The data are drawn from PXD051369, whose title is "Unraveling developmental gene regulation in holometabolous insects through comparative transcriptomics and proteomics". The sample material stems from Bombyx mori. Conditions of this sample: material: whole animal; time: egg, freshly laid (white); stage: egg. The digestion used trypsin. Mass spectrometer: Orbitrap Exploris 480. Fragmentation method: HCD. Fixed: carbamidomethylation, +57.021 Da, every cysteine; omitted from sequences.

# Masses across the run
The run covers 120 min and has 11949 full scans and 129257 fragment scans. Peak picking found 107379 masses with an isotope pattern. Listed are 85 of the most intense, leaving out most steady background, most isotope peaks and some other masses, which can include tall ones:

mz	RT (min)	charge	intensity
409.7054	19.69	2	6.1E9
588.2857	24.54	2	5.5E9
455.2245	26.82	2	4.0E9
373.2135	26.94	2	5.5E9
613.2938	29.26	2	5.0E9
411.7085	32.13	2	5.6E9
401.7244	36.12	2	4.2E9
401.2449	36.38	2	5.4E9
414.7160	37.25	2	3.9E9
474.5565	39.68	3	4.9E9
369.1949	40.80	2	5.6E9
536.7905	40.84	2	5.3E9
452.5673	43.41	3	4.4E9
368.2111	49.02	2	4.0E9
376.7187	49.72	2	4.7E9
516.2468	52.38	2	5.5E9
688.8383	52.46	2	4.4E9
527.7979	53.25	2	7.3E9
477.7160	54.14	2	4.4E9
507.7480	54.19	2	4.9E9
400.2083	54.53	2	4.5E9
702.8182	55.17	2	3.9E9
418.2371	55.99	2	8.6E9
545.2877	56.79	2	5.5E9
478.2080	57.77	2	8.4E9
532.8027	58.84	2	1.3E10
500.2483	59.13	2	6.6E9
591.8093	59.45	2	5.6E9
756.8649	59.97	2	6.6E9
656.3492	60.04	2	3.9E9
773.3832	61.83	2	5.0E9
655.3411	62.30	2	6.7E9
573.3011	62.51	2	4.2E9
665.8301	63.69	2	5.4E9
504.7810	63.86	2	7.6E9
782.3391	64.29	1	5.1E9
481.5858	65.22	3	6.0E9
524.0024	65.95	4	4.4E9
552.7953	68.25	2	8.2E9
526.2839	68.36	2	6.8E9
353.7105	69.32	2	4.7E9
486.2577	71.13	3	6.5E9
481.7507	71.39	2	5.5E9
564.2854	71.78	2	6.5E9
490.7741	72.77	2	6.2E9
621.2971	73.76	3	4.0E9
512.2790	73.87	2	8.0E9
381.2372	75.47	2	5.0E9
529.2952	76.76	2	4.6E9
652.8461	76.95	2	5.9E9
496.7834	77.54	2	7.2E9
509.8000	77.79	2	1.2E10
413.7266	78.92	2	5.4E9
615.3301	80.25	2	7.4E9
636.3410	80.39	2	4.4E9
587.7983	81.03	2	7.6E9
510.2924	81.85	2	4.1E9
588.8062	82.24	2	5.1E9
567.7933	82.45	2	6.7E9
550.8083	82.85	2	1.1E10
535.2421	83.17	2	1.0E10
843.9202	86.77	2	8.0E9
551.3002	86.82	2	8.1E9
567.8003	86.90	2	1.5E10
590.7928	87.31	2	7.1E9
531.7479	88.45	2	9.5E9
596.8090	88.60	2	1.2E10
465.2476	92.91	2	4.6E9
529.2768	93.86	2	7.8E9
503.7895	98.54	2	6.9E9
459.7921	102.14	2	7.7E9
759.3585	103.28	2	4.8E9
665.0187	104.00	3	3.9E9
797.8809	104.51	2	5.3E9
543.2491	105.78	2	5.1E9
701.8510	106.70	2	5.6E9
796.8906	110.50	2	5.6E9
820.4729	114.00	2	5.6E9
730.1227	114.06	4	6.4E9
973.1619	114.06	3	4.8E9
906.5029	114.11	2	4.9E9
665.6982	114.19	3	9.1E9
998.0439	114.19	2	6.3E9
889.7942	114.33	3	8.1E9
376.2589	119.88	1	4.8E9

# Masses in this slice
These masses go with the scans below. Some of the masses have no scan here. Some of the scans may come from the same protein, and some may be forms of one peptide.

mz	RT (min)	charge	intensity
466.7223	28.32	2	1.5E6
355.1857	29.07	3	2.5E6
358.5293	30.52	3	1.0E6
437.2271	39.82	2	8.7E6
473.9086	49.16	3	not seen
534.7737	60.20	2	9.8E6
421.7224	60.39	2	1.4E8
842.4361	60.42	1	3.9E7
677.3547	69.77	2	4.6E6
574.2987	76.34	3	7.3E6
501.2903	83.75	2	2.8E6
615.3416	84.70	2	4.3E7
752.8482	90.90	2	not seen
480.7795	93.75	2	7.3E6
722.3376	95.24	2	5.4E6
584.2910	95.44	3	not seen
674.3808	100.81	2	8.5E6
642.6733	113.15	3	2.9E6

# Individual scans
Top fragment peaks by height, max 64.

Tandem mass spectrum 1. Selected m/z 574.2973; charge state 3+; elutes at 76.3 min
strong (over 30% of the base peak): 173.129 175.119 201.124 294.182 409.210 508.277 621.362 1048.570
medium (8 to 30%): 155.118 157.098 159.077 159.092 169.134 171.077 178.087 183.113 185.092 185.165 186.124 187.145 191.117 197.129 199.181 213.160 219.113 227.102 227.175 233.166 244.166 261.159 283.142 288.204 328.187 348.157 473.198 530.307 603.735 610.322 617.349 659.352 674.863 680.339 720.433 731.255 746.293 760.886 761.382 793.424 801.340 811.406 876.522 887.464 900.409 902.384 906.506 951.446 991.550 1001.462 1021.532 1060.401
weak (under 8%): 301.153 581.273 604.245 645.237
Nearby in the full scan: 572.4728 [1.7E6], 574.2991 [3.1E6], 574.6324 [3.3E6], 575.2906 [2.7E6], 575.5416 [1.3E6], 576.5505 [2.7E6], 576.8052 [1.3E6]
Assignments: no assignments
Call: not identified

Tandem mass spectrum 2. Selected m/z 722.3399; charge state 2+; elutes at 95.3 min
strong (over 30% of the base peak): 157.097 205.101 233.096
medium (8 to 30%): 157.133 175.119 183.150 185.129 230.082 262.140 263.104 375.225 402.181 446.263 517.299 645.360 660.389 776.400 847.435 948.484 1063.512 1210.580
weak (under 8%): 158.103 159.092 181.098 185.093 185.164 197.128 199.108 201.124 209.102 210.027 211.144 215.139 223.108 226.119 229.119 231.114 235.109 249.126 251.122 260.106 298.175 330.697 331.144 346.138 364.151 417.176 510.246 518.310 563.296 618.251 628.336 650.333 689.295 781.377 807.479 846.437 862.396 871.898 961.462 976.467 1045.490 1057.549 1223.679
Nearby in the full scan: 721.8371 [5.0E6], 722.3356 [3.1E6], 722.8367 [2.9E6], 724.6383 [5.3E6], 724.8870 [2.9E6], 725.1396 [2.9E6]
Assignments: a2 = 205.101 | b2 = 233.096 | y11 = 1210.580 | y10 = 1063.512 | AL-28 internal = 157.133 | y7 = 776.400 | y9 = 948.484 | y8 = 847.435 | y2 = 262.140 | y5 = 517.299 | y4 = 446.263 | AL internal = 185.129 | FD internal = 263.104 | y6 = 645.360 | y3 = 375.225 | AMQA internal = 402.181 | FDT internal = 364.151 | y6-17 = 628.336 | FD-28 internal = 235.109 | AMQ internal = 331.144 | LD internal = 229.119 | FDT-18 internal = 346.138 | MQ internal = 260.106 | LD-28 internal = 201.124
Call: TMFDTAMQAALDK with an M+1 precursor (firm)
From: alpha-1,2-Mannosidase (A0A8R2QZU2)

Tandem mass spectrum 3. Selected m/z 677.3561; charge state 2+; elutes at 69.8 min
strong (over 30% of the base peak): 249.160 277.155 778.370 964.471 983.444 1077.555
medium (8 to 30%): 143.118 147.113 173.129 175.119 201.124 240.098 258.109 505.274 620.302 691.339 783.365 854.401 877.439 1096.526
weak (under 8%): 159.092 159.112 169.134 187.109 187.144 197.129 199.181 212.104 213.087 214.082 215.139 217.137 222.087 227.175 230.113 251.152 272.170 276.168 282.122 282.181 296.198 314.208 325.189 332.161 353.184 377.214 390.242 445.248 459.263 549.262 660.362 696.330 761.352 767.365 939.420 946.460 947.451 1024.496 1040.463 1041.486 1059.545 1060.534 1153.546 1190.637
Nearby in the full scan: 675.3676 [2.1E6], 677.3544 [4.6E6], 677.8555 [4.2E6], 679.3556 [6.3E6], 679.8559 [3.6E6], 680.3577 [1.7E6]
Assignments: a2 = 249.160 | y9 = 964.471 | y7 = 778.370 | b2 = 277.155 | y10 = 1077.555 | y8 = 877.439 | y4 = 505.274 | y1 = 175.119 | y6 = 691.339 | LS-28 internal = 173.129 | LS internal = 201.124 | y5 = 620.302 | b4-18 = 459.263 | LL-28 internal = 199.181 | y9-18 = 946.460 | b3 = 390.242 | y10-18 = 1059.545 | SV-28 internal = 159.112 | SV internal = 187.109 | QT internal = 230.113 | LLS-18 internal = 296.198 | LL internal = 227.175 | y9-17 = 947.451 | y3 = 377.214 | y11 = 1190.637 | b10-18 = 1060.534 | QT-18 internal = 212.104 | y2 = 276.168 | LLS internal = 314.208
Call: YLLSVSADQTTR (firm)
From: Elongator complex protein 2 (A0A8R2LWU2)

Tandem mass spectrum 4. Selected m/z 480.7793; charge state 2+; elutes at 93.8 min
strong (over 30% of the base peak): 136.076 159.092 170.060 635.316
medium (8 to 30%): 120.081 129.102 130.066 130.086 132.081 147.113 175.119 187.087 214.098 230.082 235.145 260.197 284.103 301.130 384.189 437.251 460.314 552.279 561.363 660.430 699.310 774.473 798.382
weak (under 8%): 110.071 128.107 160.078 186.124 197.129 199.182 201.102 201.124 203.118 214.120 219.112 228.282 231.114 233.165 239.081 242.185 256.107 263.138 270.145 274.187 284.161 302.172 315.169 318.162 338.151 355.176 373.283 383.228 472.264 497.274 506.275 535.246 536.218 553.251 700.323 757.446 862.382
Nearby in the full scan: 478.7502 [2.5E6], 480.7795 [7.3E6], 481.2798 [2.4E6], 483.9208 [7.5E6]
Assignments: imm. W = 159.092 | y1 = 147.113 | b2-17 = 284.103 | y7 = 774.473 | y2 = 260.197 | y1-18 = 129.102 | y5 = 561.363 | y6 = 660.430 | y1-17 = 130.086 | b2 = 301.130 | y4 = 460.314 | y7-17 = 757.446 | TSI internal = 302.172 | TSI-18 internal = 284.161 | precursor-17^2 = 472.264 | y3 = 373.283 | y2-18 = 242.185 | NVT internal = 315.169
Call: WNVTSILK (firm)
From: Elongator complex protein 2 (A0A8R2LWU2)

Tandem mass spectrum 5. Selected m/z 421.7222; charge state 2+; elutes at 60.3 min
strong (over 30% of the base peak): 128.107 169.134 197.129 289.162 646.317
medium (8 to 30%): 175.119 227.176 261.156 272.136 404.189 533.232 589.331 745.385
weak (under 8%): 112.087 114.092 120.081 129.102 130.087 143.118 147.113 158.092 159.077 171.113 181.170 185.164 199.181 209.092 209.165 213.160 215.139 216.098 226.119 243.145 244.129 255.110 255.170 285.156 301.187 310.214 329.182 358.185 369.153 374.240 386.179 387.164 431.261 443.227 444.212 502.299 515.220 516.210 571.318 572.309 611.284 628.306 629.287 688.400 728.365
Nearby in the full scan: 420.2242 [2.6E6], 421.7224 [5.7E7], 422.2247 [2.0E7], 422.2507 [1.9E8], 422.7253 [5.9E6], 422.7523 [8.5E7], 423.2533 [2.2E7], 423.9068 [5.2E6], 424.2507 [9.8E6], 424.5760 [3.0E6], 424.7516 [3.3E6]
Assignments: y2 = 289.162 | a2 = 169.134 | y5 = 646.317 | b2 = 197.129 | y3 = 404.189 | y4 = 533.232 | y1 = 175.119 | y2-17 = 272.136 | y3-17 = 387.164 | y3-18 = 386.179 | b3 = 310.214 | y5-17 = 629.287 | y4-17 = 516.210 | y4-18 = 515.220 | imm. R-17 = 112.087 | y1-17 = 158.092 | y5-18 = 628.306
Call: VPIEDNR (good); alternatively PVIEDNR (speculative)
From: alpha-1,2-Mannosidase (A0A8R2QZU2)

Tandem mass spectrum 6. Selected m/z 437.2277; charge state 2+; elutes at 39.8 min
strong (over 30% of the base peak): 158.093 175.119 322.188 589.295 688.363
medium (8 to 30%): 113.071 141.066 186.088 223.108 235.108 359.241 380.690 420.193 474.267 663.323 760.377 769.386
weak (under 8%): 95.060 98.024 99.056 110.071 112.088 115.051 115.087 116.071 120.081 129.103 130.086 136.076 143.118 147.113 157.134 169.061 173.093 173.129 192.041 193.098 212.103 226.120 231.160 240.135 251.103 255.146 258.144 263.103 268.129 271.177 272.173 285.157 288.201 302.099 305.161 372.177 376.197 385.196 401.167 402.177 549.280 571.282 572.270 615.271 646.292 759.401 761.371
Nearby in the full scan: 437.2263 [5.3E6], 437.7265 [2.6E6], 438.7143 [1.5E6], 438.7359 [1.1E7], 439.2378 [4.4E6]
Assignments: a2 = 158.093 | y5 = 589.295 | y1 = 175.119 | y6 = 688.363 | b2 = 186.088 | y4 = 474.267 | y3 = 359.241 | y7 = 759.401 | b3 = 285.157 | DDA internal = 302.099 | y2 = 288.201 | imm. R-17 = 112.088 | AVDD internal = 401.167 | y5-18 = 571.282 | b3-17 = 268.129 | y2-17 = 271.177 | y5-17 = 572.270 | b2-17 = 169.061
Call: NAVDDAIR (good)
From: Signal peptidase complex subunit 2 (692906, Q2F5W0)

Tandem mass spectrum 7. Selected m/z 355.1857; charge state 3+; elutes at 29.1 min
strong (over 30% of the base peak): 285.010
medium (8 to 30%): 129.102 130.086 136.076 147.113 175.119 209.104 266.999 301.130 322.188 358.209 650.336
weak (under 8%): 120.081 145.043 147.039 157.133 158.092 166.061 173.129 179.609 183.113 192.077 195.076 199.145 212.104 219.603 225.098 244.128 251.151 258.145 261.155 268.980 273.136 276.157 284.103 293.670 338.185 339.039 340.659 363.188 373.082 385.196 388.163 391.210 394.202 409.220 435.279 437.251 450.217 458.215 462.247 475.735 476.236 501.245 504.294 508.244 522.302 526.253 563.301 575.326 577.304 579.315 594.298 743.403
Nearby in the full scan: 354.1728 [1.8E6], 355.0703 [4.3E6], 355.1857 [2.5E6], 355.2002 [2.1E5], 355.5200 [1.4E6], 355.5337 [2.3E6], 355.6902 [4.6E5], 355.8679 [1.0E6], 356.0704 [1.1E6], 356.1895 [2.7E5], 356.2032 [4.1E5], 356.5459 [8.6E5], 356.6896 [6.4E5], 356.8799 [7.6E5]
Assignments: y1-18 = 129.102 | imm. Y = 136.076 | y1 = 147.113 | y1-17 = 130.086 | y6 = 650.336 | y7^2 = 394.202 | y4 = 450.217 | y3 = 363.188 | y2-18 = 258.145 | y7-18^2 = 385.196 | y5 = 563.301 | y8^2 = 475.735 | YHS internal = 388.163 | b4 = 501.245 | HSL internal = 338.185 | y2 = 276.157
Call: LYHSLSSEK (firm)
From: Signal peptidase complex subunit 2 (692906, Q2F5W0)
Further peaks fit a co-eluting peptide: IAHLSANPNK, 3+, precursor 355.53. Ions: y2 = 261.155 | b3 = 322.188 | y3 = 358.209 | b5 = 522.302 | y7 = 743.403

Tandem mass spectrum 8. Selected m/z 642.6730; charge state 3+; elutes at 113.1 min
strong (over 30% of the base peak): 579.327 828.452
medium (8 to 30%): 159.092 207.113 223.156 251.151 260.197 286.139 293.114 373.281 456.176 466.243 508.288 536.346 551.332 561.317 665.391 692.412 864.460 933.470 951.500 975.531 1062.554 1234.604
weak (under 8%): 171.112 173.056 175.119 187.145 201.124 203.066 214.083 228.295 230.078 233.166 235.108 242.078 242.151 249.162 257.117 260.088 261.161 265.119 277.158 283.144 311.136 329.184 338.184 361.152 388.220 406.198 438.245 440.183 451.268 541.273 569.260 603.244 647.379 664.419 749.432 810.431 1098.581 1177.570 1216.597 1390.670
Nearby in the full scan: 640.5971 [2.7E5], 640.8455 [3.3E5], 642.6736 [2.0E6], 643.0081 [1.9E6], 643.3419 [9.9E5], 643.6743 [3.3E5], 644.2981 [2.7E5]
Assignments: b6 = 579.327 | y6 = 828.452 | b2 = 251.151 | a6 = 551.332 | a2 = 223.156 | y5 = 665.391 | y4 = 536.346 | b5 = 508.288 | y2 = 260.197 | YE internal = 293.114 | YEY internal = 456.176 | SF-28 internal = 207.113 | b7 = 692.412 | y7 = 975.531 | b9 = 864.460 | y3 = 373.281 | b6-18 = 561.317 | y10 = 1234.604 | y8 = 1062.554 | LGD internal = 286.139 | b10 = 951.500 | b3 = 338.184 | YEYL internal = 569.260 | FYE internal = 440.183 | GDS internal = 260.088 | y9 = 1177.570 | EYL internal = 406.198 | GDS-18 internal = 242.078 | y5-18 = 647.379 | b8 = 749.432 | SF internal = 235.108 | a7 = 664.419 | DS internal = 203.066 | GD internal = 173.056 | LG internal = 171.112 | IS internal = 201.124 | YE-28 internal = 265.119 | y10-18 = 1216.597 | FYEY internal = 603.244 | b4 = 451.268 | SLGA internal = 329.184 | LGA internal = 242.151 | y3^2 = 187.145 | b13 = 1390.670
Call: HISLGALGDSFYEYLLK (firm)
From: alpha-1,2-Mannosidase (A0A8R2QZU2)

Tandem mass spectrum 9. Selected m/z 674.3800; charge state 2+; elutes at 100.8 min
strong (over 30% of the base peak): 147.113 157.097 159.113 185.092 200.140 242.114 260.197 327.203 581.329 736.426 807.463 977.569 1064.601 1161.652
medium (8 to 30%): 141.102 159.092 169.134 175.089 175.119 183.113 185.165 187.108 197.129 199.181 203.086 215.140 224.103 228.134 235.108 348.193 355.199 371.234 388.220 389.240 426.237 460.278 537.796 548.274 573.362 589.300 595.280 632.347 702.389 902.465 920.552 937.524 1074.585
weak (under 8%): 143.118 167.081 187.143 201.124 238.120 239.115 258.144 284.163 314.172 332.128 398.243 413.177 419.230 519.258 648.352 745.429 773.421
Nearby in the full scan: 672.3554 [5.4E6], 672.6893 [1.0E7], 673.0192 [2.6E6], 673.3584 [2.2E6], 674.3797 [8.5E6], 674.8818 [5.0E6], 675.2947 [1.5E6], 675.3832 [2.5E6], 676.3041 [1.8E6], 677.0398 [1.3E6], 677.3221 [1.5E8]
Assignments: y10 = 1064.601 | y7 = 807.463 | y9 = 977.569 | SP internal = 185.092 | SP-28 internal = 157.097 | y11^2 = 581.329 | y6 = 736.426 | a2 = 159.113 | y1 = 147.113 | y2 = 260.197 | y11 = 1161.652 | PSG internal = 242.114 | b2 = 187.108 | y4 = 460.278 | PSGL internal = 355.199 | y5 = 573.362 | AY internal = 235.108 | PSG-18 internal = 224.103 | PSGLA internal = 426.237 | y8 = 920.552 | PSGLAY internal = 589.300 | y3 = 389.240 | LAY internal = 348.193 | SP-18 internal = 167.081 | b3 = 284.163 | SGL internal = 258.144 | LAE internal = 314.172 | AYLA internal = 419.230
Call: VSPSGLAYLAELK (firm)
From: alpha-1,2-Mannosidase (A0A8R2QZU2)
Further peaks fit a co-eluting peptide: KKPVALLM[Oxidation]HGLLGSADDWLLMGPSK, 4+, precursor 674.12. Ions: y4 = 388.220 | y5 = 519.258 | y6 = 632.347 | y7 = 745.429

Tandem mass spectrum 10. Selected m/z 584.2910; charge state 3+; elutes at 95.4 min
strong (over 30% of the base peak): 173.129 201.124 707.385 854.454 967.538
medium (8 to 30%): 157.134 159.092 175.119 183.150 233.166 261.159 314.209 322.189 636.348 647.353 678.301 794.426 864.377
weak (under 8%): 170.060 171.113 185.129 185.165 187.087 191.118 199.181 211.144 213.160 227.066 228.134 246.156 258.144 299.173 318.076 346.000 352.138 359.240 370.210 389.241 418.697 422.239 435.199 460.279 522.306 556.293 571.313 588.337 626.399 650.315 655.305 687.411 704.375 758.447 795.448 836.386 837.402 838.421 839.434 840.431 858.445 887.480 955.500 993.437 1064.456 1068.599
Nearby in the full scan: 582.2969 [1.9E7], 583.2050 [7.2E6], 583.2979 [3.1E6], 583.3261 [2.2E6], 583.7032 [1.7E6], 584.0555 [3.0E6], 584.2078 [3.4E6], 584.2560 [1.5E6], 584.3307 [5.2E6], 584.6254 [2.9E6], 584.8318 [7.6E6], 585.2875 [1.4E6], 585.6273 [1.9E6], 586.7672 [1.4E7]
Assignments: imm. W = 159.092 | b5 = 678.301 | b6 = 864.377 | a6 = 836.386 | y7 = 758.447 | y5-17 = 571.313 | y6 = 687.411 | y2-18 = 258.144 | y5 = 588.337 | y4 = 460.279 | b7 = 993.437 | y8 = 887.480 | y3 = 389.241 | y11-17^2 = 650.315 | b3 = 435.199 | b8 = 1064.456
Call: YRDWGWEAVQALEK (good)
From: alpha-1,2-Mannosidase (A0A8R2QZU2)

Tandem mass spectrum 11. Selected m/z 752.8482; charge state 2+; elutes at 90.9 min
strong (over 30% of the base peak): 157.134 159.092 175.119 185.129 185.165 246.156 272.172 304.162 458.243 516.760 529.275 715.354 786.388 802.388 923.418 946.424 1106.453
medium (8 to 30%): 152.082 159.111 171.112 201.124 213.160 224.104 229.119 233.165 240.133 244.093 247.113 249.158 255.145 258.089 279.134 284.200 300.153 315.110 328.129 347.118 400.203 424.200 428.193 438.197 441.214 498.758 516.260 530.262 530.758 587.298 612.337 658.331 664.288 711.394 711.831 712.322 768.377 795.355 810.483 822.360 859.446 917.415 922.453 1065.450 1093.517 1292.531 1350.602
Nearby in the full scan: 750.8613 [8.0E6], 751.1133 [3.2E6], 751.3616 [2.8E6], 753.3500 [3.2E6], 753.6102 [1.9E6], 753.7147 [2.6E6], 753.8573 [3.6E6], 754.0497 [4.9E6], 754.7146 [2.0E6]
Assignments: imm. W = 159.092 | y2 = 246.156 | y6 = 715.354 | y1 = 175.119 | y8 = 946.424 | a2 = 185.165 | y9 = 1106.453 | y5 = 529.275 | y7 = 786.388 | y10 = 1292.531 | b2 = 213.160 | y7-18 = 768.377 | y4-17 = 441.214
Call: IVWCCAWAPDAR (firm)
From: Elongator complex protein 2 (A0A8R2LWU2)

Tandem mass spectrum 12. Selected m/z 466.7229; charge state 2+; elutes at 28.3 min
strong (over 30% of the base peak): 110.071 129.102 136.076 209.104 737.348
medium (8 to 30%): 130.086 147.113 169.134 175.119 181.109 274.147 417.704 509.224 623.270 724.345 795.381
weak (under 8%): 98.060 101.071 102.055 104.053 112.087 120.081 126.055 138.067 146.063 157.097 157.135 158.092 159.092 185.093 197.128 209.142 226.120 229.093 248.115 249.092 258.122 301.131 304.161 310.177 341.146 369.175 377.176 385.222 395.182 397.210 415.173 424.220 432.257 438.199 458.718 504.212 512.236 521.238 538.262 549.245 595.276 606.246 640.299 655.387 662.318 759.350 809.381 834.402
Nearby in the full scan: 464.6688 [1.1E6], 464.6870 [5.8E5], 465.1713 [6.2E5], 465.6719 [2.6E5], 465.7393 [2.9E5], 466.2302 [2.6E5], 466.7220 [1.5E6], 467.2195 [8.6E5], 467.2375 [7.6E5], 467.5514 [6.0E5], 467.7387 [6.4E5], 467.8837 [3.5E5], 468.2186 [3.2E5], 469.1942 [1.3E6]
Assignments: imm. H = 110.071 | imm. Y = 136.076 | y1-18 = 129.102 | b2 = 209.104 | y1 = 147.113 | y1-17 = 130.086 | a2 = 181.109 | b5 = 623.270 | y6 = 795.381 | y5 = 724.345 | b4 = 509.224 | y2 = 310.177 | y4 = 538.262 | b3 = 395.182 | b3-18 = 377.176 | WNN internal = 415.173 | y3 = 424.220 | b5-17 = 606.246 | WN internal = 301.131 | y4-17 = 521.238 | imm. W = 159.092 | AW internal = 258.122 | NN internal = 229.093 | a5 = 595.276
Call: HAWNNYK (firm)
From: alpha-1,2-Mannosidase (A0A8R2QZU2)

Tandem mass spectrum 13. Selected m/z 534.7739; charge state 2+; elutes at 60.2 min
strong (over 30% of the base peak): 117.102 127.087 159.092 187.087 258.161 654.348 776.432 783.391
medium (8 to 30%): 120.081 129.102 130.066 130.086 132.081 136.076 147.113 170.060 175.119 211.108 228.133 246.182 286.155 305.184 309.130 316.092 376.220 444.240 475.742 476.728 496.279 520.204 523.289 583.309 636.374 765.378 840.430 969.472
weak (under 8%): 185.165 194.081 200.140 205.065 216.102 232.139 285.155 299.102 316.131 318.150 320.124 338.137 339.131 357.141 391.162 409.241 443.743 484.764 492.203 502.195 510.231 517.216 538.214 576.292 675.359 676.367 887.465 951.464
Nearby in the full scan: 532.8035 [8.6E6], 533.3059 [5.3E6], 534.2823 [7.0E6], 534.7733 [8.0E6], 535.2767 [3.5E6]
Assignments: y7 = 783.391 | a2 = 258.161 | y6 = 654.348 | imm. W = 159.092 | y1 = 147.113 | b2 = 286.155 | imm. Y = 136.076 | y1-18 = 129.102 | y8 = 969.472 | y2 = 246.182 | y1-17 = 130.086 | y7-18 = 765.378 | y5 = 583.309 | y8-17^2 = 476.728 | y4 = 496.279 | y3 = 409.241 | y8-18 = 951.464 | SSY-18 internal = 320.124 | SSY internal = 338.137
Call: VWEASSYVK (firm)
From: Signal peptidase complex subunit 2 (692906, Q2F5W0)
Further peaks fit a co-eluting peptide: VQGM[Oxidation]LFAGTK, 2+, precursor 534.28. Ions: b2 = 228.133 | b3 = 285.155 | y3 = 305.184 | y4 = 376.220 | y5 = 523.289 | y6 = 636.374 | y8 = 840.430

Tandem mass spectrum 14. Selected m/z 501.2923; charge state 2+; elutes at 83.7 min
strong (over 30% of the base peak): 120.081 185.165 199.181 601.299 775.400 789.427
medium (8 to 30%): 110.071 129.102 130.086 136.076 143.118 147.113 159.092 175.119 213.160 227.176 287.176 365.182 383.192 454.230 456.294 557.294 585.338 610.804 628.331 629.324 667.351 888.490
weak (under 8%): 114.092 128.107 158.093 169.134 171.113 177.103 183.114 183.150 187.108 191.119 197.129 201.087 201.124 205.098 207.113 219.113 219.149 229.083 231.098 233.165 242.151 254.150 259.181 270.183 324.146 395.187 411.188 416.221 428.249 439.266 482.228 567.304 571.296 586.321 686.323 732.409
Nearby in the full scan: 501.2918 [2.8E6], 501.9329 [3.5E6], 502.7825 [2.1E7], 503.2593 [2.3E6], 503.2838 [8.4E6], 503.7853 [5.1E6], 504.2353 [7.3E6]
Assignments: y7 = 789.427 | imm. F = 120.081 | a2 = 185.165 | y1 = 175.119 | y4 = 456.294 | y8 = 888.490 | b2 = 213.160 | y5 = 585.338 | y4-17 = 439.266 | y6 = 732.409 | b3 = 270.183 | y1-17 = 158.093
Call: LVGFEPLAR (firm)
From: UDP-glucuronosyltransferase (UGT46A2, G9LPW1)

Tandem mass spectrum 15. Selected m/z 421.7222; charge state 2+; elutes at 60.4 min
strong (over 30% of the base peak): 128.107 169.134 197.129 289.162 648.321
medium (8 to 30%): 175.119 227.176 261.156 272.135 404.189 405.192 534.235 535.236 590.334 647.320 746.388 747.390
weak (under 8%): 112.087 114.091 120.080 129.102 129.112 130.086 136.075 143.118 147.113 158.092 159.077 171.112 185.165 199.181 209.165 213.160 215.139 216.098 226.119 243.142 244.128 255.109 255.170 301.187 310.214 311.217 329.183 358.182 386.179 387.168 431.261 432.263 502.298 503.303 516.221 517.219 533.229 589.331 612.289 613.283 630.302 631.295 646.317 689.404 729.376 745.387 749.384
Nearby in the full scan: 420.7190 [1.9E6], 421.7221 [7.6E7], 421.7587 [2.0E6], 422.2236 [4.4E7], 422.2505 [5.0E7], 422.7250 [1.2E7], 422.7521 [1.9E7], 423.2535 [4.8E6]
Same precursor as scan 5 and at about the same time. Recurring here: that scan's b2, b3, y1, y2, y3, y4 and y5.
Assignments: a2 = 169.134 | y2 = 289.162 | b2 = 197.129 | y3 = 404.189 | y1 = 175.119 | y2-17 = 272.135 | imm. R = 129.112 | y5 = 646.317 | y4 = 533.229 | imm. R-17 = 112.087 | y1-17 = 158.092 | y3-18 = 386.179 | b3 = 310.214
Call: VPIEDNR (good)
From: alpha-1,2-Mannosidase (A0A8R2QZU2)

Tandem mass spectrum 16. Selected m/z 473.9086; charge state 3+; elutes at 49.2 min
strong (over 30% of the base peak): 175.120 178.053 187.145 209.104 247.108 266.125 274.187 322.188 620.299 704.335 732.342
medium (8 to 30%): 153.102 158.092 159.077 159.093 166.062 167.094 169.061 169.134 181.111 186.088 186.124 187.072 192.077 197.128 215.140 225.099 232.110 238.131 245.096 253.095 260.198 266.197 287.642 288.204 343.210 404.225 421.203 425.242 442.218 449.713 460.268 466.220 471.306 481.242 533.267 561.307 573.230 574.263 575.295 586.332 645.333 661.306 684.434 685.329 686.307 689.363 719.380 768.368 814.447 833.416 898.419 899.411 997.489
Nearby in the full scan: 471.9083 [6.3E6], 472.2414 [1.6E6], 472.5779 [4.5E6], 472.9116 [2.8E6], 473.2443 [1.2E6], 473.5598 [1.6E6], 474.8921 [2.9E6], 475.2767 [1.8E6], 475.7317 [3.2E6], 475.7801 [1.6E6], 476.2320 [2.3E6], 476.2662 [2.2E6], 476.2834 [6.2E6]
Assignments: y1 = 175.120 | b2 = 209.104 | y5 = 704.335 | y2 = 274.187 | y1-17 = 158.092 | y4 = 575.295 | y7 = 898.419 | y3 = 460.268 | a2 = 181.111 | y6^2 = 421.203 | imm. W = 159.093 | y8 = 997.489 | y7^2 = 449.713
Call: AHTLVGHEDWVR (firm)
From: Elongator complex protein 2 (A0A8R2LWU2)

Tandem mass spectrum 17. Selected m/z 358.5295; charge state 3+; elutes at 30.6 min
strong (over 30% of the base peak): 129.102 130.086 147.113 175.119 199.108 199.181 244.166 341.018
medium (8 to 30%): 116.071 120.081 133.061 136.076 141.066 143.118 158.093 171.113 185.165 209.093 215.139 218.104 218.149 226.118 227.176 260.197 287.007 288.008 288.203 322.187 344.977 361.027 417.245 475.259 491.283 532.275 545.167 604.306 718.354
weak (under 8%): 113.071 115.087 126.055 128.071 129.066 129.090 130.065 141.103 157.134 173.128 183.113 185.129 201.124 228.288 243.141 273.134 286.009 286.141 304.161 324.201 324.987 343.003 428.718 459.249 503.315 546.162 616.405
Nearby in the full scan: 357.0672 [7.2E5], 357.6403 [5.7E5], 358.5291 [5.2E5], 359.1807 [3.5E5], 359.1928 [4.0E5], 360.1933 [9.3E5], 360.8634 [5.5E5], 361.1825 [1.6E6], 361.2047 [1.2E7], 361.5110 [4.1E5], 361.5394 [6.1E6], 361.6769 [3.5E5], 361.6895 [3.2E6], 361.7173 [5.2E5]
Assignments: y1-18 = 129.102 | y1 = 147.113 | y1-17 = 130.086 | y7 = 718.354 | y5 = 417.245 | y6 = 532.275 | y2 = 218.149 | y2-17 = 201.124 | b8^2 = 428.718
Call: INKWDGAAAK (good)
From: Signal peptidase complex subunit 2 (692906, Q2F5W0)

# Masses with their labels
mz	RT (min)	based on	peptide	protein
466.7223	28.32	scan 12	HAWNNYK	alpha-1,2-Mannosidase (A0A8R2QZU2)
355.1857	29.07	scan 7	LYHSLSSEK	Signal peptidase complex subunit 2 (Q2F5W0)
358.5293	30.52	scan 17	INKWDGAAAK	Signal peptidase complex subunit 2 (Q2F5W0)
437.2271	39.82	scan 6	NAVDDAIR	Signal peptidase complex subunit 2 (Q2F5W0)
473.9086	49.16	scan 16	AHTLVGHEDWVR	Elongator complex protein 2 (A0A8R2LWU2)
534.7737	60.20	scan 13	VWEASSYVK	Signal peptidase complex subunit 2 (Q2F5W0)
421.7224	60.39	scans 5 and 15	VPIEDNR	alpha-1,2-Mannosidase (A0A8R2QZU2)
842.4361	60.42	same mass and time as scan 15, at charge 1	VPIEDNR	alpha-1,2-Mannosidase (A0A8R2QZU2)
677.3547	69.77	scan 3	YLLSVSADQTTR	Elongator complex protein 2 (A0A8R2LWU2)
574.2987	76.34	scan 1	unlabelled	-
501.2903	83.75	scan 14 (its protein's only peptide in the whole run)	LVGFEPLAR	UGT46A2 (rests on one peptide)
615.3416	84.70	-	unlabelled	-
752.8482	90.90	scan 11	IVWCCAWAPDAR	Elongator complex protein 2 (A0A8R2LWU2)
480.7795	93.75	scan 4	WNVTSILK	Elongator complex protein 2 (A0A8R2LWU2)
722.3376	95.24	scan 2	TMFDTAMQAALDK with an M+1 precursor	alpha-1,2-Mannosidase (A0A8R2QZU2)
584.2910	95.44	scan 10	YRDWGWEAVQALEK	alpha-1,2-Mannosidase (A0A8R2QZU2)
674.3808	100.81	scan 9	VSPSGLAYLAELK	alpha-1,2-Mannosidase (A0A8R2QZU2)
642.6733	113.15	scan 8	HISLGALGDSFYEYLLK	alpha-1,2-Mannosidase (A0A8R2QZU2)

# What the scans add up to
- Scans 2, 5, 8, 9, 10, 12 and 15: 6 peptides of alpha-1,2-Mannosidase (A0A8R2QZU2). These scans cover residues 206-212, 407-423, 437-449, 453-465, 567-580 and 657-663 of its 664 residues.
- Scans 3, 4, 11 and 16: 4 peptides of Elongator complex protein 2 (A0A8R2LWU2). These scans cover residues 95-102, 190-201, 389-400 and 638-649 of its 772 residues.
- Scans 6, 7, 13 and 17: 4 peptides of Signal peptidase complex subunit 2 (692906, Q2F5W0). These scans cover residues 10-27, 115-123 and 173-181 of its 184 residues.